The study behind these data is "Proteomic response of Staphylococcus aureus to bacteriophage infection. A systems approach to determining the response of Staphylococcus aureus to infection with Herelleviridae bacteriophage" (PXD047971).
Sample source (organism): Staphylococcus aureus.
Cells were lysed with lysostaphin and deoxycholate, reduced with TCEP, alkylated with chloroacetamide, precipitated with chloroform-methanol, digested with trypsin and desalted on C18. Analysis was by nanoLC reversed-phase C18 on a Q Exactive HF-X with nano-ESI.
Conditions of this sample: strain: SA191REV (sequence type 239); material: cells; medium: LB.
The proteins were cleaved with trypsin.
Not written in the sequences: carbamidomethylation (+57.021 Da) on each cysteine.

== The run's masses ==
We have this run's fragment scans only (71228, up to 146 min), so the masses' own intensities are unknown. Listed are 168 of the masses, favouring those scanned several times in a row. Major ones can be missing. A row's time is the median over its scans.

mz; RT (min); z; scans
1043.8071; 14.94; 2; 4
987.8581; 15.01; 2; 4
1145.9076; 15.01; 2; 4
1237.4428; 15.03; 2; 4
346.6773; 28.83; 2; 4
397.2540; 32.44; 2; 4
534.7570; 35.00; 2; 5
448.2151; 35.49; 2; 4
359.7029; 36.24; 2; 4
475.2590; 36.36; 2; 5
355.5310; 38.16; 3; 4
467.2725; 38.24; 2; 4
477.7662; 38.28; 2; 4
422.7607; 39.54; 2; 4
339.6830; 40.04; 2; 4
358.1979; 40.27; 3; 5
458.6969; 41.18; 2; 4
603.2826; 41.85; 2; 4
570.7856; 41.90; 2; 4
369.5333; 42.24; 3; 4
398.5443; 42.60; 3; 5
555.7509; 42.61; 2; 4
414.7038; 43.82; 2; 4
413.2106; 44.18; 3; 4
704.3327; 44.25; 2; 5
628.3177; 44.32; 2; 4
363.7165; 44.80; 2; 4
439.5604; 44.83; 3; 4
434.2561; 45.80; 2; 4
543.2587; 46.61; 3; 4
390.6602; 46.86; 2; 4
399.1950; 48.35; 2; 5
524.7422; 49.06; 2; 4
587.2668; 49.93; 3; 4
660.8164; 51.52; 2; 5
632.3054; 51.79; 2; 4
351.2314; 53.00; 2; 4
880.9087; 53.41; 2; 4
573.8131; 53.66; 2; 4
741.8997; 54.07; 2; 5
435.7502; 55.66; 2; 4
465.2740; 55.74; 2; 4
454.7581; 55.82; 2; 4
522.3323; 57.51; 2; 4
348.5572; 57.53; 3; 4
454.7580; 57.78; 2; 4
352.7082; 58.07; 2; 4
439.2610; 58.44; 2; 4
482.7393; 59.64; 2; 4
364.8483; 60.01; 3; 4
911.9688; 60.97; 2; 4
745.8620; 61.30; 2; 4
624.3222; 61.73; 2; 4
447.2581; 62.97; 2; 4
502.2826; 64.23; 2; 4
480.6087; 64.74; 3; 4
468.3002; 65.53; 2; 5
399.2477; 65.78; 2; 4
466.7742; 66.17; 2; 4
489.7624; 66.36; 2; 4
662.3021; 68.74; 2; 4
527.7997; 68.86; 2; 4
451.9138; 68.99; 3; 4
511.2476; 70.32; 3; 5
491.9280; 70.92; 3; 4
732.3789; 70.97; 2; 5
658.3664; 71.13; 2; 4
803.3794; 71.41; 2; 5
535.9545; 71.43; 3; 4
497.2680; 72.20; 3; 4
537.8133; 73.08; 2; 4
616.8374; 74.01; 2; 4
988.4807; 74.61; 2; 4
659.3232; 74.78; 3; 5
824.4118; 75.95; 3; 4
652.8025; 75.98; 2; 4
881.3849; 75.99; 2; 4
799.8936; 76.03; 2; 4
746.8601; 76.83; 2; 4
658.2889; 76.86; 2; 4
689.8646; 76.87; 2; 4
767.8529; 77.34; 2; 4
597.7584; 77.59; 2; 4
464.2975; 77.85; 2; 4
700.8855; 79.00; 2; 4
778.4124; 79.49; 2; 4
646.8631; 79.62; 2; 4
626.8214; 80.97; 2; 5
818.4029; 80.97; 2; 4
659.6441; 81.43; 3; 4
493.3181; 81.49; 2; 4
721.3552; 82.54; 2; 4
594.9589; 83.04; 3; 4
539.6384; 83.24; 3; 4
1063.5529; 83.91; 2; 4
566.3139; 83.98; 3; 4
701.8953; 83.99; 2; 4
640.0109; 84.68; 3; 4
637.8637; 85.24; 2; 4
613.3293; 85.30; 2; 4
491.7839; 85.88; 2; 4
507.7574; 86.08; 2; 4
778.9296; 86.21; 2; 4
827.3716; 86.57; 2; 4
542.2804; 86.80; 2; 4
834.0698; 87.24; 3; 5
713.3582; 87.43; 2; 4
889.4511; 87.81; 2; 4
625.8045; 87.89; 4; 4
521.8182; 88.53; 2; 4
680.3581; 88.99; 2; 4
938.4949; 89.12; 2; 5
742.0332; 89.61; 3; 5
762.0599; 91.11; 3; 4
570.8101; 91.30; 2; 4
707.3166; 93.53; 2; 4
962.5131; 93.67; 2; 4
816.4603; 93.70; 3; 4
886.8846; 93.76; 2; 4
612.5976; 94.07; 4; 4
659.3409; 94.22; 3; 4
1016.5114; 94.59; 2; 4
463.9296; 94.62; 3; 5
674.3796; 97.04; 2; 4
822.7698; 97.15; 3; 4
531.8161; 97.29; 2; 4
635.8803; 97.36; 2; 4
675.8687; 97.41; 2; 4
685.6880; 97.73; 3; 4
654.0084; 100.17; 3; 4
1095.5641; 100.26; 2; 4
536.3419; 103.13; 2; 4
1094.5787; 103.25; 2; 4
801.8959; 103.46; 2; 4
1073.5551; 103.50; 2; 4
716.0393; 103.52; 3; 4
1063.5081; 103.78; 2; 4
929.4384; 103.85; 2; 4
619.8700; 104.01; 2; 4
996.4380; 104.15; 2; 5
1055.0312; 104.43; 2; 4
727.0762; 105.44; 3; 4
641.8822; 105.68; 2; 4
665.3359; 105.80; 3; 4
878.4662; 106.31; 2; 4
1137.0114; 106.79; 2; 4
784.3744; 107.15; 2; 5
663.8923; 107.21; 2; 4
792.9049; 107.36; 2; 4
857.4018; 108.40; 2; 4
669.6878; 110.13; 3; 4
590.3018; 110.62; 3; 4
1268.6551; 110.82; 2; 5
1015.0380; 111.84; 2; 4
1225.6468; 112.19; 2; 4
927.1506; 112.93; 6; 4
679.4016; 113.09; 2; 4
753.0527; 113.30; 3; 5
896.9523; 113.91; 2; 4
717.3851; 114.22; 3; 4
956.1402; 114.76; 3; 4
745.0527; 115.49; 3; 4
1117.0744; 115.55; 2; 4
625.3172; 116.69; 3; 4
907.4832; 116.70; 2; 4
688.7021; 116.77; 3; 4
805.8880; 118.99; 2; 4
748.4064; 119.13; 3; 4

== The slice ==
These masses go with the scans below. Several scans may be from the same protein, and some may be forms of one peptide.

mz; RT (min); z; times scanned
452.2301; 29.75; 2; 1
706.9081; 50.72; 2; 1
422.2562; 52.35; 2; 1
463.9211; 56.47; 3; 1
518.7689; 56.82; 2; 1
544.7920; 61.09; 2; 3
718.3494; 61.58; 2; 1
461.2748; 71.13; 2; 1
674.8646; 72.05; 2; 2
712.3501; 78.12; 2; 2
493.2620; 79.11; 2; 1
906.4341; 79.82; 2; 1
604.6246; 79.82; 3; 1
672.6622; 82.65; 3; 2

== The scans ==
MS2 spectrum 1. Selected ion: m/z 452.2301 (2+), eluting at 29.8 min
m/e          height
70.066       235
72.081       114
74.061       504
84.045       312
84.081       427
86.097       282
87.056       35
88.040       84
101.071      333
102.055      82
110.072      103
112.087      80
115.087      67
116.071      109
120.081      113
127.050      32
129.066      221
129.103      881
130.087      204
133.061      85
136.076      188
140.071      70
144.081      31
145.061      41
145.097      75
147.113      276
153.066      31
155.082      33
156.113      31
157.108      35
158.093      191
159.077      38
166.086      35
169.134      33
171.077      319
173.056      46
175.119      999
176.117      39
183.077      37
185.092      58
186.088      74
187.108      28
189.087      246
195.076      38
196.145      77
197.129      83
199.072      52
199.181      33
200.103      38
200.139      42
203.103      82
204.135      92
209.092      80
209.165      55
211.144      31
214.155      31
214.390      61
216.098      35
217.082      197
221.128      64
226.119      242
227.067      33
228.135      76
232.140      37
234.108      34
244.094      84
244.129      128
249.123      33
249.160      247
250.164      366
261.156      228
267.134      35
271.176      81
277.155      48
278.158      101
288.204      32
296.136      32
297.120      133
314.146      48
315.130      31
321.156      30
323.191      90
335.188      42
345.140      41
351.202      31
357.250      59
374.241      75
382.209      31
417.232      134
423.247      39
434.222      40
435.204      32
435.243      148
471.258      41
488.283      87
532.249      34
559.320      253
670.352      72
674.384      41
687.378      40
Candidate: TDQANLNK
Confidence: very high
Protein: Probable CtpA-like serine protease (SAV1420, Q99U67)
Marked peaks: 147.113 -> y(1), 261.156 -> y(2), 374.241 -> y(3), 488.283 -> y(4), 559.320 -> y(5), 687.378 -> y(6), 217.082 -> b(2), 345.140 -> b(3), 129.103 -> y(1)-H2O, 130.087 -> y(1)-NH3, 244.129 -> y(2)-NH3, 471.258 -> y(4)-NH3, 670.352 -> y(6)-NH3, 199.072 -> b(2)-H2O, 74.061 -> a(1), 189.087 -> a(2), 314.146 -> internal QAN, 315.130 -> internal DQA, 84.045 -> imm Q-NH3, 84.081 -> imm K-NH3, 86.097 -> imm L/I, 87.056 -> imm N, 88.040 -> imm D, 101.071 -> imm Q

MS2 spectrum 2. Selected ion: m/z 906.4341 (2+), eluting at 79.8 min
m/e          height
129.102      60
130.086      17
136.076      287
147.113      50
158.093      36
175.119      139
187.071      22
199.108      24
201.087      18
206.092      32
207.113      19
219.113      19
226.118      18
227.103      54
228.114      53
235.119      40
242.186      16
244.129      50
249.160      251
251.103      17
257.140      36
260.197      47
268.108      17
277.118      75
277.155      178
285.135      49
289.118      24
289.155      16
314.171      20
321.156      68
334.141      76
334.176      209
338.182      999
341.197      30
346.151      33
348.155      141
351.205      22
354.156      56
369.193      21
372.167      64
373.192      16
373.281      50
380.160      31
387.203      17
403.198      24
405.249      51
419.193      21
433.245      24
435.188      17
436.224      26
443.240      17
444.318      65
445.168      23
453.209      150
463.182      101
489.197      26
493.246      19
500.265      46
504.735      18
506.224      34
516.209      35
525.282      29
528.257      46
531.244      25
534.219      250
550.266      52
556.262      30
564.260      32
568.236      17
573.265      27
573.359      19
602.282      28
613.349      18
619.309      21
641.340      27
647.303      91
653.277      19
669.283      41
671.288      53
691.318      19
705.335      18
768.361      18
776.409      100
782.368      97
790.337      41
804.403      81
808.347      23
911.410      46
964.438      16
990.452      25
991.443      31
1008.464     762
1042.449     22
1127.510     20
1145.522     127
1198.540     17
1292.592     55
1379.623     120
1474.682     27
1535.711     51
Candidate: YLGVSFHPELTDDYR
Confidence: very high
Protein: Pyridoxal 5'-phosphate synthase subunit PdxT (pdxT, Q99W83)
Marked peaks: 175.119 -> y(1), 338.182 -> y(2), 453.209 -> y(3), 568.236 -> y(4), 669.283 -> y(5), 782.368 -> y(6), 911.410 -> y(7), 1008.464 -> y(8), 504.735 -> y(8)++, 1145.522 -> y(9), 573.265 -> y(9)++, 1292.592 -> y(10), 1379.623 -> y(11), 1535.711 -> y(13), 768.361 -> y(13)++, 277.155 -> b(2), 334.176 -> b(3), 433.245 -> b(4), 804.403 -> b(7), 1474.682 -> b(13), 158.093 -> y(1)-NH3, 321.156 -> y(2)-NH3, 990.452 -> y(8)-H2O, 991.443 -> y(8)-NH3, 1127.510 -> y(9)-H2O, 564.260 -> y(9)-H2O++, 249.160 -> a(2), 405.249 -> a(4), 776.409 -> a(7), 199.108 -> internal PE-CO, 226.118 -> internal GVS-H2O, 227.103 -> internal PE, 235.119 -> internal HP, 244.129 -> internal GVS, 257.140 -> internal FH-CO, 285.135 -> internal FH, 354.156 -> internal SFH-H2O, 372.167 -> internal SFH, 556.262 -> internal PELTD, 671.288 -> internal PELTDD, 136.076 -> imm Y

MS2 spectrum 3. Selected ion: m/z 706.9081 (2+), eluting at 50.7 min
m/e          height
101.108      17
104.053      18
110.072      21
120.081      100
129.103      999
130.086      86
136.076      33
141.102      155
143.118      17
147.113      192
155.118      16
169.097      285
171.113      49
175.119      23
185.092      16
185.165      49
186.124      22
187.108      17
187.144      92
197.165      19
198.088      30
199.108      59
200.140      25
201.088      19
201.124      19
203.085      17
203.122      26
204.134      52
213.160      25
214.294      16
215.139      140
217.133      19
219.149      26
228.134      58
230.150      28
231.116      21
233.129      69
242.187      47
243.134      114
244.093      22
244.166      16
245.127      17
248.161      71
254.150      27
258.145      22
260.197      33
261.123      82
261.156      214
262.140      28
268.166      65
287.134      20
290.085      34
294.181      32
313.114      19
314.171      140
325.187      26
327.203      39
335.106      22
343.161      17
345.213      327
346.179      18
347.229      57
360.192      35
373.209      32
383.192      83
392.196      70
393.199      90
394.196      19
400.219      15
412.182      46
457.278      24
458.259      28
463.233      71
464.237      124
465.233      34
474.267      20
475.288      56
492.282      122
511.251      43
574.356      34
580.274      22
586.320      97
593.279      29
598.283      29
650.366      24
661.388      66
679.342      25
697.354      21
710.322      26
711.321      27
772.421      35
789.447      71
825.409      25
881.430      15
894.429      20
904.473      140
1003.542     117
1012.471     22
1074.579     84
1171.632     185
Candidate: not identified

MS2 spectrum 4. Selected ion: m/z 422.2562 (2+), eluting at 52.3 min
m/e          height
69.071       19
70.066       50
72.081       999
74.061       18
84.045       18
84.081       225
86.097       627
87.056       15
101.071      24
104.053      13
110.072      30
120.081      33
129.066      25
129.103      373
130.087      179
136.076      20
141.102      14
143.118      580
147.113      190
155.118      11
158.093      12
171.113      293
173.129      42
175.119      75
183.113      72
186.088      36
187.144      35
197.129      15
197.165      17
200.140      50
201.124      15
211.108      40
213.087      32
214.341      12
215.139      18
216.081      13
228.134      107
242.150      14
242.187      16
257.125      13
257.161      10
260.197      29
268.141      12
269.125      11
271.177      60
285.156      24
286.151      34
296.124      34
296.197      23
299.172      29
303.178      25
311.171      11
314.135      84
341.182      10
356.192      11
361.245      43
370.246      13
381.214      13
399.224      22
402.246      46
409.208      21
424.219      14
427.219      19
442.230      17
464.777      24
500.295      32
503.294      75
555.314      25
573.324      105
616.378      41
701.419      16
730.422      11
Candidate: LNITVQR
Confidence: very high
Protein: Pyridoxal 5'-phosphate synthase subunit PdxT (pdxT, Q99W83)
Marked peaks: 175.119 -> y(1), 303.178 -> y(2), 402.246 -> y(3), 503.294 -> y(4), 616.378 -> y(5), 730.422 -> y(6), 228.134 -> b(2), 158.093 -> y(1)-NH3, 286.151 -> y(2)-NH3, 211.108 -> b(2)-NH3, 200.140 -> a(2), 173.129 -> internal TV-CO, 183.113 -> internal TV-H2O, 187.144 -> internal IT-CO, 197.129 -> internal IT-H2O, 201.124 -> internal TV, 215.139 -> internal IT, 72.081 -> imm V, 74.061 -> imm T, 84.045 -> imm Q-NH3, 86.097 -> imm L/I, 87.056 -> imm N, 101.071 -> imm Q

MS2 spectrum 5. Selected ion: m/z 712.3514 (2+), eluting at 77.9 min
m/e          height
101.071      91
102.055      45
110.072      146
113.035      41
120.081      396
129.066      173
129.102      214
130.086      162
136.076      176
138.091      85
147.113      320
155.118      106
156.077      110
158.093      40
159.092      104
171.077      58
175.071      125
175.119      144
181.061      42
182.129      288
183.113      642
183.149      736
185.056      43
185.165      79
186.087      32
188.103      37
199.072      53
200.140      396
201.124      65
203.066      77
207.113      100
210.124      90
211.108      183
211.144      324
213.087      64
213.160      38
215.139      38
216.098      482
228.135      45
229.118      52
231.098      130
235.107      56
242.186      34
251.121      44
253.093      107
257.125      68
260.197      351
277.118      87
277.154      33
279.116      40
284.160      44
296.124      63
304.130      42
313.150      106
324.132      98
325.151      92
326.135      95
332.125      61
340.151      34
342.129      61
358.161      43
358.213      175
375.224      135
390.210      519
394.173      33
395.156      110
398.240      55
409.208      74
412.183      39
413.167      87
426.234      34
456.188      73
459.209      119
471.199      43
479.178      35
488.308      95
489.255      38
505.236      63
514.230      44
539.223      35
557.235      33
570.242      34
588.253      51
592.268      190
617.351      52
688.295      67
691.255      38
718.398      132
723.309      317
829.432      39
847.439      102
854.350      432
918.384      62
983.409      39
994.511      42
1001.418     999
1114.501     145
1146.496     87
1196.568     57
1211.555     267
Candidate: QVDSFETELDIK
Confidence: very high
Protein: Pyridoxal 5'-phosphate synthase subunit PdxT (pdxT, Q99W83)
Marked peaks: 147.113 -> y(1), 260.197 -> y(2), 375.224 -> y(3), 488.308 -> y(4), 617.351 -> y(5), 718.398 -> y(6), 847.439 -> y(7), 994.511 -> y(8), 1196.568 -> y(10), 228.135 -> b(2), 129.102 -> y(1)-H2O, 130.086 -> y(1)-NH3, 242.186 -> y(2)-H2O, 829.432 -> y(7)-H2O, 210.124 -> b(2)-H2O, 211.108 -> b(2)-NH3, 325.151 -> b(3)-H2O, 326.135 -> b(3)-NH3, 412.183 -> b(4)-H2O, 413.167 -> b(4)-NH3, 688.295 -> b(6)-H2O, 918.384 -> b(8)-H2O, 1146.496 -> b(10)-H2O, 101.071 -> a(1), 200.140 -> a(2), 340.151 -> internal ELD-H2O, 358.161 -> internal ELD, 459.209 -> internal TELD, 479.178 -> internal DSFE, 102.055 -> imm E, 120.081 -> imm F

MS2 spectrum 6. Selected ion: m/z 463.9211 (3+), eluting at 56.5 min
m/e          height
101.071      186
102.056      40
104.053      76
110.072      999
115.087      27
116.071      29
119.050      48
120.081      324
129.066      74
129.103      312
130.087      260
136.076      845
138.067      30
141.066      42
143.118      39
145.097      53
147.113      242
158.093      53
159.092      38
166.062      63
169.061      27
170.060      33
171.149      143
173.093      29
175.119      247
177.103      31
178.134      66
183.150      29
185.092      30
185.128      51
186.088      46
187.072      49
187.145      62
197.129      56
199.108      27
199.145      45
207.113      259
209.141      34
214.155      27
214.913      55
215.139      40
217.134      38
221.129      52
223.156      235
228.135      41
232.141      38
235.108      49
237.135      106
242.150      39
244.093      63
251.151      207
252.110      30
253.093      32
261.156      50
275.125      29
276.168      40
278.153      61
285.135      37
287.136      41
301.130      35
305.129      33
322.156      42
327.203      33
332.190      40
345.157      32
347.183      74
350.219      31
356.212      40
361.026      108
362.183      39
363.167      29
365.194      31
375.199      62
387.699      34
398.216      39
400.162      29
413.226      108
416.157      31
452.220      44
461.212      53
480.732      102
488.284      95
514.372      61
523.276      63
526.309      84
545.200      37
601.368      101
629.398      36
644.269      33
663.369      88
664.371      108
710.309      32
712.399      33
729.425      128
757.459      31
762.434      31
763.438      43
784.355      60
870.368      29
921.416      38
Candidate: HIELSGHEGIAVK
Confidence: high
Protein: Pyridoxal 5'-phosphate synthase subunit PdxT (pdxT, Q99W83)
Marked peaks: 147.113 -> y(1), 251.151 -> b(2), 387.699 -> b(7)++, 452.220 -> b(8)++, 480.732 -> b(9)++, 129.103 -> y(1)-H2O, 130.087 -> y(1)-NH3, 362.183 -> b(3)-H2O, 223.156 -> a(2), 242.150 -> internal GIA, 102.056 -> imm E, 110.072 -> imm H

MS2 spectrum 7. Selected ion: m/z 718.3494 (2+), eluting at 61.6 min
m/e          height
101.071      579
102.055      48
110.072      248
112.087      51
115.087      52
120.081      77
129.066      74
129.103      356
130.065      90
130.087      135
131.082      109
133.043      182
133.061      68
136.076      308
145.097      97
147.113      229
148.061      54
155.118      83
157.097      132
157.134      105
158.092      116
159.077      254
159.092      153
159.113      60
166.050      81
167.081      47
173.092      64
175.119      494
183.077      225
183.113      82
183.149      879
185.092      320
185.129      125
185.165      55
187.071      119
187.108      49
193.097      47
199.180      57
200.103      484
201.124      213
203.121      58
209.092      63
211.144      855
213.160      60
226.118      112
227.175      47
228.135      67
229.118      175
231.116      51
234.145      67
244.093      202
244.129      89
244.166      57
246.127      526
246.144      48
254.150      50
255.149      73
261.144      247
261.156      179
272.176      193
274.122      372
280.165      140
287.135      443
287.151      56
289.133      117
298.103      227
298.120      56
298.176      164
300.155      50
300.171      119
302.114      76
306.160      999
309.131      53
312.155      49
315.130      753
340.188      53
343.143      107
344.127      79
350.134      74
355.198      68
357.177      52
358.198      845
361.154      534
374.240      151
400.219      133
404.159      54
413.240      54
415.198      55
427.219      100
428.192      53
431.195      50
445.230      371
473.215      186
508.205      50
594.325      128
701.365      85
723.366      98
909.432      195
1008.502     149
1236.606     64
Candidate: AQDIVGEEGYLNK
Confidence: high
Protein: Pyridoxal 5'-phosphate synthase subunit PdxT (pdxT, Q99W83)
Marked peaks: 147.113 -> y(1), 261.156 -> y(2), 374.240 -> y(3), 594.325 -> y(5), 723.366 -> y(6), 909.432 -> y(8), 1008.502 -> y(9), 1236.606 -> y(11), 200.103 -> b(2), 315.130 -> b(3), 129.103 -> y(1)-H2O, 130.087 -> y(1)-NH3, 244.129 -> y(2)-NH3, 183.077 -> b(2)-NH3, 298.103 -> b(3)-NH3, 287.135 -> a(3), 350.134 -> internal EGY, 357.177 -> internal QDI, 101.071 -> imm Q, 102.055 -> imm E, 136.076 -> imm Y

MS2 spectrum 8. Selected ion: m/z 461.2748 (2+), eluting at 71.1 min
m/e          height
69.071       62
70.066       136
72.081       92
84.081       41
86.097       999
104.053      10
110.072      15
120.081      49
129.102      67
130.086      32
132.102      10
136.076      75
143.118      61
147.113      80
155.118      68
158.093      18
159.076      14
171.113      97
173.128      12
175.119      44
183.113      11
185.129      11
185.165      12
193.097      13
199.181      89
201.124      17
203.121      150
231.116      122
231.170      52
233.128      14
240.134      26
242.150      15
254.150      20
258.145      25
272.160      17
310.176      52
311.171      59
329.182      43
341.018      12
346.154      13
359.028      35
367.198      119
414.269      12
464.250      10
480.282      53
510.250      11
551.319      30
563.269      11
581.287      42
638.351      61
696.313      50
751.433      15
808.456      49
Candidate: IGLSALGYK
Confidence: very high
Protein: Probable CtpA-like serine protease (SAV1420, Q99U67)
Marked peaks: 147.113 -> y(1), 310.176 -> y(2), 367.198 -> y(3), 480.282 -> y(4), 551.319 -> y(5), 638.351 -> y(6), 751.433 -> y(7), 808.456 -> y(8), 171.113 -> b(2), 129.102 -> y(1)-H2O, 130.086 -> y(1)-NH3, 143.118 -> a(2), 159.076 -> internal SA, 173.128 -> internal LS-CO, 183.113 -> internal LS-H2O, 185.129 -> internal AL, 201.124 -> internal LS, 240.134 -> internal GLS-H2O, 242.150 -> internal ALG, 254.150 -> internal LSA-H2O, 258.145 -> internal GLS, 272.160 -> internal LSA, 329.182 -> internal GLSA, 84.081 -> imm K-NH3, 86.097 -> imm L/I, 136.076 -> imm Y

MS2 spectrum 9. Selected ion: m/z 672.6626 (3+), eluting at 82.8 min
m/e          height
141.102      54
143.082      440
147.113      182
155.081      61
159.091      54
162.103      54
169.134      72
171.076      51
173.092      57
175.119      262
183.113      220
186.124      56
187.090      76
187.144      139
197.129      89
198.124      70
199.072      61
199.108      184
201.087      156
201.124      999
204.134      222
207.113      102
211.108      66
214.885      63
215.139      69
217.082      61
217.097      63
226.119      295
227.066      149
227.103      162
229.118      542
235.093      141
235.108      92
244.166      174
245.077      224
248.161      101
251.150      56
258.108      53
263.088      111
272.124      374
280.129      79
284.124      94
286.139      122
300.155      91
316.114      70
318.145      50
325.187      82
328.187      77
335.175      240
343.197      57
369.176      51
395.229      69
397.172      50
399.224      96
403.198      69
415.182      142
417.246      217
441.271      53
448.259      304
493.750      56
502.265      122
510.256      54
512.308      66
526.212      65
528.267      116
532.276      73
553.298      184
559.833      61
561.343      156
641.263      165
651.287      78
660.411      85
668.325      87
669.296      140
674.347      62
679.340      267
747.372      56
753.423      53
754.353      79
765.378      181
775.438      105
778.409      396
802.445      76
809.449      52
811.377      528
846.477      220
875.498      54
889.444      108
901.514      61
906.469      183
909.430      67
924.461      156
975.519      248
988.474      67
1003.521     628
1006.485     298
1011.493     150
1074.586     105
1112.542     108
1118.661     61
Candidate: none found
Seems to contain ions of: AAEVEADVILMGK/2 at m/z 673.36, with 143.082 -> b(2), 147.113 -> y(1), 204.134 -> y(2), 272.124 -> b(3), 335.175 -> y(3), 448.259 -> y(4), 561.343 -> y(5), 660.411 -> y(6), 775.438 -> y(7), 846.477 -> y(8), 975.519 -> y(9), 1074.586 -> y(10)

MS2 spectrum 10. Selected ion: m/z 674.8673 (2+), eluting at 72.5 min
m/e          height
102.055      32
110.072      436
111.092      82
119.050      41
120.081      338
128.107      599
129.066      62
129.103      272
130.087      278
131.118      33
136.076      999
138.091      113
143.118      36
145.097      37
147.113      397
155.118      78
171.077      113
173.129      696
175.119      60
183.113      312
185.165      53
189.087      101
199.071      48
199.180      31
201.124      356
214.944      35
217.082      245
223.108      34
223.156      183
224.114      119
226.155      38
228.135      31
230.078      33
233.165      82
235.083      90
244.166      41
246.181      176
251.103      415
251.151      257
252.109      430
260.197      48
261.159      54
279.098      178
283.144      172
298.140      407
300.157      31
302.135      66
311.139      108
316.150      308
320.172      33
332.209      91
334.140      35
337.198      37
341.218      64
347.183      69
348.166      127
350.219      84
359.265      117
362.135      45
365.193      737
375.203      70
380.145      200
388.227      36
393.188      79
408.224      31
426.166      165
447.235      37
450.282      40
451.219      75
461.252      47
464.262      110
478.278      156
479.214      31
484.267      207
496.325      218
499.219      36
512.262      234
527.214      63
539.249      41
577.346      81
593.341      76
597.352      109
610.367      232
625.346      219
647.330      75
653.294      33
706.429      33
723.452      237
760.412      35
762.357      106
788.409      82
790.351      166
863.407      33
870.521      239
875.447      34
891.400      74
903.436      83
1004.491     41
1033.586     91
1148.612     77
Candidate: VTDYFINHIVK
Confidence: very high
Protein: Pyridoxal 5'-phosphate synthase subunit PdxT (pdxT, Q99W83)
Marked peaks: 147.113 -> y(1), 246.181 -> y(2), 359.265 -> y(3), 496.325 -> y(4), 610.367 -> y(5), 723.452 -> y(6), 870.521 -> y(7), 1033.586 -> y(8), 1148.612 -> y(9), 201.124 -> b(2), 316.150 -> b(3), 479.214 -> b(4), 129.103 -> y(1)-H2O, 130.087 -> y(1)-NH3, 593.341 -> y(5)-NH3, 706.429 -> y(6)-NH3, 183.113 -> b(2)-H2O, 298.140 -> b(3)-H2O, 173.129 -> a(2), 451.219 -> a(4), 189.087 -> internal TD-CO, 199.071 -> internal TD-H2O, 217.082 -> internal TD, 223.156 -> internal HI-CO, 224.114 -> internal NH-CO, 228.135 -> internal IN, 233.165 -> internal FI-CO, 251.103 -> internal DY-CO, 251.151 -> internal HI, 252.109 -> internal NH, 261.159 -> internal FI, 279.098 -> internal DY, 283.144 -> internal YF-CO, 311.139 -> internal YF, 350.219 -> internal HIV, 362.135 -> internal TDY-H2O, 365.193 -> internal INH, 375.203 -> internal FIN, 380.145 -> internal TDY, 426.166 -> internal DYF, 464.262 -> internal NHIV, 478.278 -> internal INHI, 512.262 -> internal FINH, 527.214 -> internal TDYF, 539.249 -> internal DYFI, 110.072 -> imm H, 120.081 -> imm F, 136.076 -> imm Y

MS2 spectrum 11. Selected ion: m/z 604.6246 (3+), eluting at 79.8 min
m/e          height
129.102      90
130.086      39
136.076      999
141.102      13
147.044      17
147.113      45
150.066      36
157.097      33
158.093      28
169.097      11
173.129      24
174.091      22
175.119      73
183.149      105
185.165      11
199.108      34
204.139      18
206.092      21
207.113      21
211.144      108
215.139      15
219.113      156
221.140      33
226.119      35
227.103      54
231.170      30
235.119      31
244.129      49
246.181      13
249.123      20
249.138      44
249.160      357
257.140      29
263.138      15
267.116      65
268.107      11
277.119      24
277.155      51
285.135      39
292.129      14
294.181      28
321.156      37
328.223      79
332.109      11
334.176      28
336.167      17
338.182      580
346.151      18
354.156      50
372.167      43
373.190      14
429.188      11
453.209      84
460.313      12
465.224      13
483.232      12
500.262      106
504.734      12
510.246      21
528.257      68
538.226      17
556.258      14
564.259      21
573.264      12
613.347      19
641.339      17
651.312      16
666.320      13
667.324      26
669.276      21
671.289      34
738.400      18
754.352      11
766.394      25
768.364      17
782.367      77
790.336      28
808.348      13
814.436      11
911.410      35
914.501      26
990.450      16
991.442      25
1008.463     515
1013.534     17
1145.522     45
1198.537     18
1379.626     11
Same neutral mass as scan 2, at another charge and at about the same time. Recurring here: scan 2's y(6), y(7), y(8), y(8)++, y(9), y(9)++, y(11) and y(13)++.
Candidate: YLGVSFHPELTDDYR
Confidence: very high
Protein: Pyridoxal 5'-phosphate synthase subunit PdxT (pdxT, Q99W83)
Marked peaks: 175.119 -> y(1), 338.182 -> y(2), 453.209 -> y(3), 782.367 -> y(6), 911.410 -> y(7), 1008.463 -> y(8), 504.734 -> y(8)++, 1145.522 -> y(9), 573.264 -> y(9)++, 1379.626 -> y(11), 768.364 -> y(13)++, 277.155 -> b(2), 334.176 -> b(3), 158.093 -> y(1)-NH3, 321.156 -> y(2)-NH3, 990.450 -> y(8)-H2O, 991.442 -> y(8)-NH3, 564.259 -> y(9)-H2O++, 249.160 -> a(2), 129.102 -> internal GV-CO, 157.097 -> internal GV, 199.108 -> internal PE-CO, 215.139 -> internal LT, 226.119 -> internal GVS-H2O, 227.103 -> internal PE, 235.119 -> internal HP, 244.129 -> internal GVS, 257.140 -> internal FH-CO, 285.135 -> internal FH, 332.109 -> internal TDD, 354.156 -> internal SFH-H2O, 372.167 -> internal SFH, 556.258 -> internal PELTD, 671.289 -> internal PELTDD, 136.076 -> imm Y

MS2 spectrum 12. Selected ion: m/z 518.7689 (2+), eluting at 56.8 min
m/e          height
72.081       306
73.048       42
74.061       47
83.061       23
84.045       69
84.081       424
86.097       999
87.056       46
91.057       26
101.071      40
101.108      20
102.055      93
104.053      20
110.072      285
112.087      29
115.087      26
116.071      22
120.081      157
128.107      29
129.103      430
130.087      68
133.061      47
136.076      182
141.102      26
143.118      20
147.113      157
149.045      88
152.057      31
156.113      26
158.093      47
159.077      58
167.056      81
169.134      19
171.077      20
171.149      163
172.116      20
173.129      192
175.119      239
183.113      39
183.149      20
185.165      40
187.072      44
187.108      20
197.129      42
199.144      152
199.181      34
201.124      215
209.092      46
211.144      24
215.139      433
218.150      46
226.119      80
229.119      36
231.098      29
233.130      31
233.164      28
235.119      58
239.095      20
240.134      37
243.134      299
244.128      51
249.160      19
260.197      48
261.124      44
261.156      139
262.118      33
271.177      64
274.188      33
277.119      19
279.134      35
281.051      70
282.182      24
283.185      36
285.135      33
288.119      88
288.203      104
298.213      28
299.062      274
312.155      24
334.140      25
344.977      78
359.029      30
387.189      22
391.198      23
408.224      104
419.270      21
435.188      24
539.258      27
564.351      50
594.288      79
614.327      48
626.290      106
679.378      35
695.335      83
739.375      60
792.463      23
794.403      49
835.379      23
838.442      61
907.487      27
Candidate: LEVTGEFNK
Confidence: very high
Protein: Probable CtpA-like serine protease (SAV1420, Q99U67)
Marked peaks: 147.113 -> y(1), 261.156 -> y(2), 408.224 -> y(3), 594.288 -> y(5), 695.335 -> y(6), 794.403 -> y(7), 243.134 -> b(2), 129.103 -> y(1)-H2O, 130.087 -> y(1)-NH3, 244.128 -> y(2)-NH3, 391.198 -> y(3)-NH3, 215.139 -> a(2), 288.119 -> internal TGE, 334.140 -> internal GEF, 387.189 -> internal EVTG, 435.188 -> internal TGEF, 72.081 -> imm V, 74.061 -> imm T, 84.045 -> imm E-H2O, 84.081 -> imm K-NH3, 86.097 -> imm L/I, 87.056 -> imm N, 101.108 -> imm K, 102.055 -> imm E, 120.081 -> imm F
Another precursor seems to contribute: VVVLSGGYSR/2 at m/z 518.79, with 175.119 -> y(1), 199.144 -> b(2), 298.213 -> b(3), 539.258 -> y(5), 626.290 -> y(6), 739.375 -> y(7), 838.442 -> y(8)

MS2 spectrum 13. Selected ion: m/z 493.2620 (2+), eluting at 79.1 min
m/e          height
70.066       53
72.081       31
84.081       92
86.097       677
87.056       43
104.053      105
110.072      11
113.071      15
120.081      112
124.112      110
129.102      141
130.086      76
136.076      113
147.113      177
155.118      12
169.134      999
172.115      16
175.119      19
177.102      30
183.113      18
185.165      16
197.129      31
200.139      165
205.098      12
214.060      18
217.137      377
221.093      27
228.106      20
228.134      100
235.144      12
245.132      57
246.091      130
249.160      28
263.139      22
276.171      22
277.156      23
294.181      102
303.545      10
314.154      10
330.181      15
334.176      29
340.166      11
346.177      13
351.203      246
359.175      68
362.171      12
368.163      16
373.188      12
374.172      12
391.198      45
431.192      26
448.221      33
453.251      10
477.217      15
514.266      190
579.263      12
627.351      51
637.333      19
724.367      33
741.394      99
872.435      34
Candidate: LMNLYGFK
Confidence: very high
Protein: Pyridoxal 5'-phosphate synthase subunit PdxT (pdxT, Q99W83)
Marked peaks: 147.113 -> y(1), 294.181 -> y(2), 351.203 -> y(3), 514.266 -> y(4), 627.351 -> y(5), 741.394 -> y(6), 872.435 -> y(7), 245.132 -> b(2), 359.175 -> b(3), 129.102 -> y(1)-H2O, 130.086 -> y(1)-NH3, 276.171 -> y(2)-H2O, 277.156 -> y(2)-NH3, 334.176 -> y(3)-NH3, 724.367 -> y(6)-NH3, 217.137 -> a(2), 177.102 -> internal GF-CO, 200.139 -> internal NL-CO, 205.098 -> internal GF, 221.093 -> internal YG, 228.134 -> internal NL, 246.091 -> internal MN, 368.163 -> internal YGF, 391.198 -> internal NLY, 448.221 -> internal NLYG, 84.081 -> imm K-NH3, 86.097 -> imm L/I, 87.056 -> imm N, 104.053 -> imm M, 120.081 -> imm F, 136.076 -> imm Y

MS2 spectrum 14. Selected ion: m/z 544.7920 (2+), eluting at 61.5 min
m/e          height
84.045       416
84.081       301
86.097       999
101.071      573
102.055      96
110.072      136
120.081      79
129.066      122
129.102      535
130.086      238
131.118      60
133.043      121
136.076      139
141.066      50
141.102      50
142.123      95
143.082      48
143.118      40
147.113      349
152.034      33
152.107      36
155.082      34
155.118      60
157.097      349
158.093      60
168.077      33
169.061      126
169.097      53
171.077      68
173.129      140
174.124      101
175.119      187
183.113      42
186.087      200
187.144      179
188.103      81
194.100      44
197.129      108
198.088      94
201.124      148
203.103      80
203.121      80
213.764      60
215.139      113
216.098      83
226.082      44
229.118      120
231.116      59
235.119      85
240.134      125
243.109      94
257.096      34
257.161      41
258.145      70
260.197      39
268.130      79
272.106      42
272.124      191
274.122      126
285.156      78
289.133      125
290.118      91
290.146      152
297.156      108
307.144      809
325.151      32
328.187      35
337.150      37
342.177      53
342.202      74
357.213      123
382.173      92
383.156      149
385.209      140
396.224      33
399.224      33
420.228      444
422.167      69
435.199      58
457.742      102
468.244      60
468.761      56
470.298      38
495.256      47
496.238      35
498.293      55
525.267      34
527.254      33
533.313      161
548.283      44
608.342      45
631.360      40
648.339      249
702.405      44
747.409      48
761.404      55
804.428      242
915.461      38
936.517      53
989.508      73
Candidate: VGQGVDILCK
Confidence: very high
Protein: Pyridoxal 5'-phosphate synthase subunit PdxT (pdxT, Q99W83)
Marked peaks: 147.113 -> y(1), 307.144 -> y(2), 420.228 -> y(3), 533.313 -> y(4), 648.339 -> y(5), 747.409 -> y(6), 804.428 -> y(7), 989.508 -> y(9), 495.256 -> y(9)++, 157.097 -> b(2), 285.156 -> b(3), 342.177 -> b(4), 130.086 -> y(1)-NH3, 289.133 -> y(2)-H2O, 290.118 -> y(2)-NH3, 915.461 -> y(8)-NH3, 457.742 -> y(8)-H2O++, 268.130 -> b(3)-NH3, 325.151 -> b(4)-NH3, 129.102 -> a(2), 257.161 -> a(3), 158.093 -> internal GQ-CO, 186.087 -> internal GQ, 201.124 -> internal DI-CO, 229.118 -> internal DI, 243.109 -> internal GQG, 272.124 -> internal GVD, 274.122 -> internal LC, 328.187 -> internal VDI, 342.202 -> internal DIL, 385.209 -> internal GVDI, 84.045 -> imm Q-NH3, 84.081 -> imm K-NH3, 86.097 -> imm L/I, 101.071 -> imm Q, 133.043 -> imm C(cam)

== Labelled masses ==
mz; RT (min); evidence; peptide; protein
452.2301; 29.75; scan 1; TDQANLNK; SAV1420
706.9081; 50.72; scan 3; unknown; -
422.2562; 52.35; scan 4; LNITVQR; pdxT
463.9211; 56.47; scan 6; HIELSGHEGIAVK; pdxT
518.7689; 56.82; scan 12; LEVTGEFNK; SAV1420
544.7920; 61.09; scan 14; VGQGVDILCK; pdxT
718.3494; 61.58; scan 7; AQDIVGEEGYLNK; pdxT
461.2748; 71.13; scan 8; IGLSALGYK; SAV1420
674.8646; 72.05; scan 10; VTDYFINHIVK; pdxT
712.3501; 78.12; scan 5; QVDSFETELDIK; pdxT
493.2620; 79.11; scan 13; LMNLYGFK; pdxT
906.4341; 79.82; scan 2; YLGVSFHPELTDDYR; pdxT
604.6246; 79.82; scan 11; YLGVSFHPELTDDYR; pdxT
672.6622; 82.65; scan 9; unknown; -

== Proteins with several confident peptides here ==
- Scans 1, 8 and 12: 3 peptides of Probable CtpA-like serine protease (SAV1420, Q99U67). These scans cover residues 71-78, 426-434 and 459-467 of its 496 residues.
- Scans 2, 4, 5, 6, 7, 10, 11, 13 and 14: 8 peptides of Pyridoxal 5'-phosphate synthase subunit PdxT (pdxT, Q99W83). These scans cover residues 18-30, 54-61, 82-101, 107-118, 137-146 and 159-184 of its 186 residues.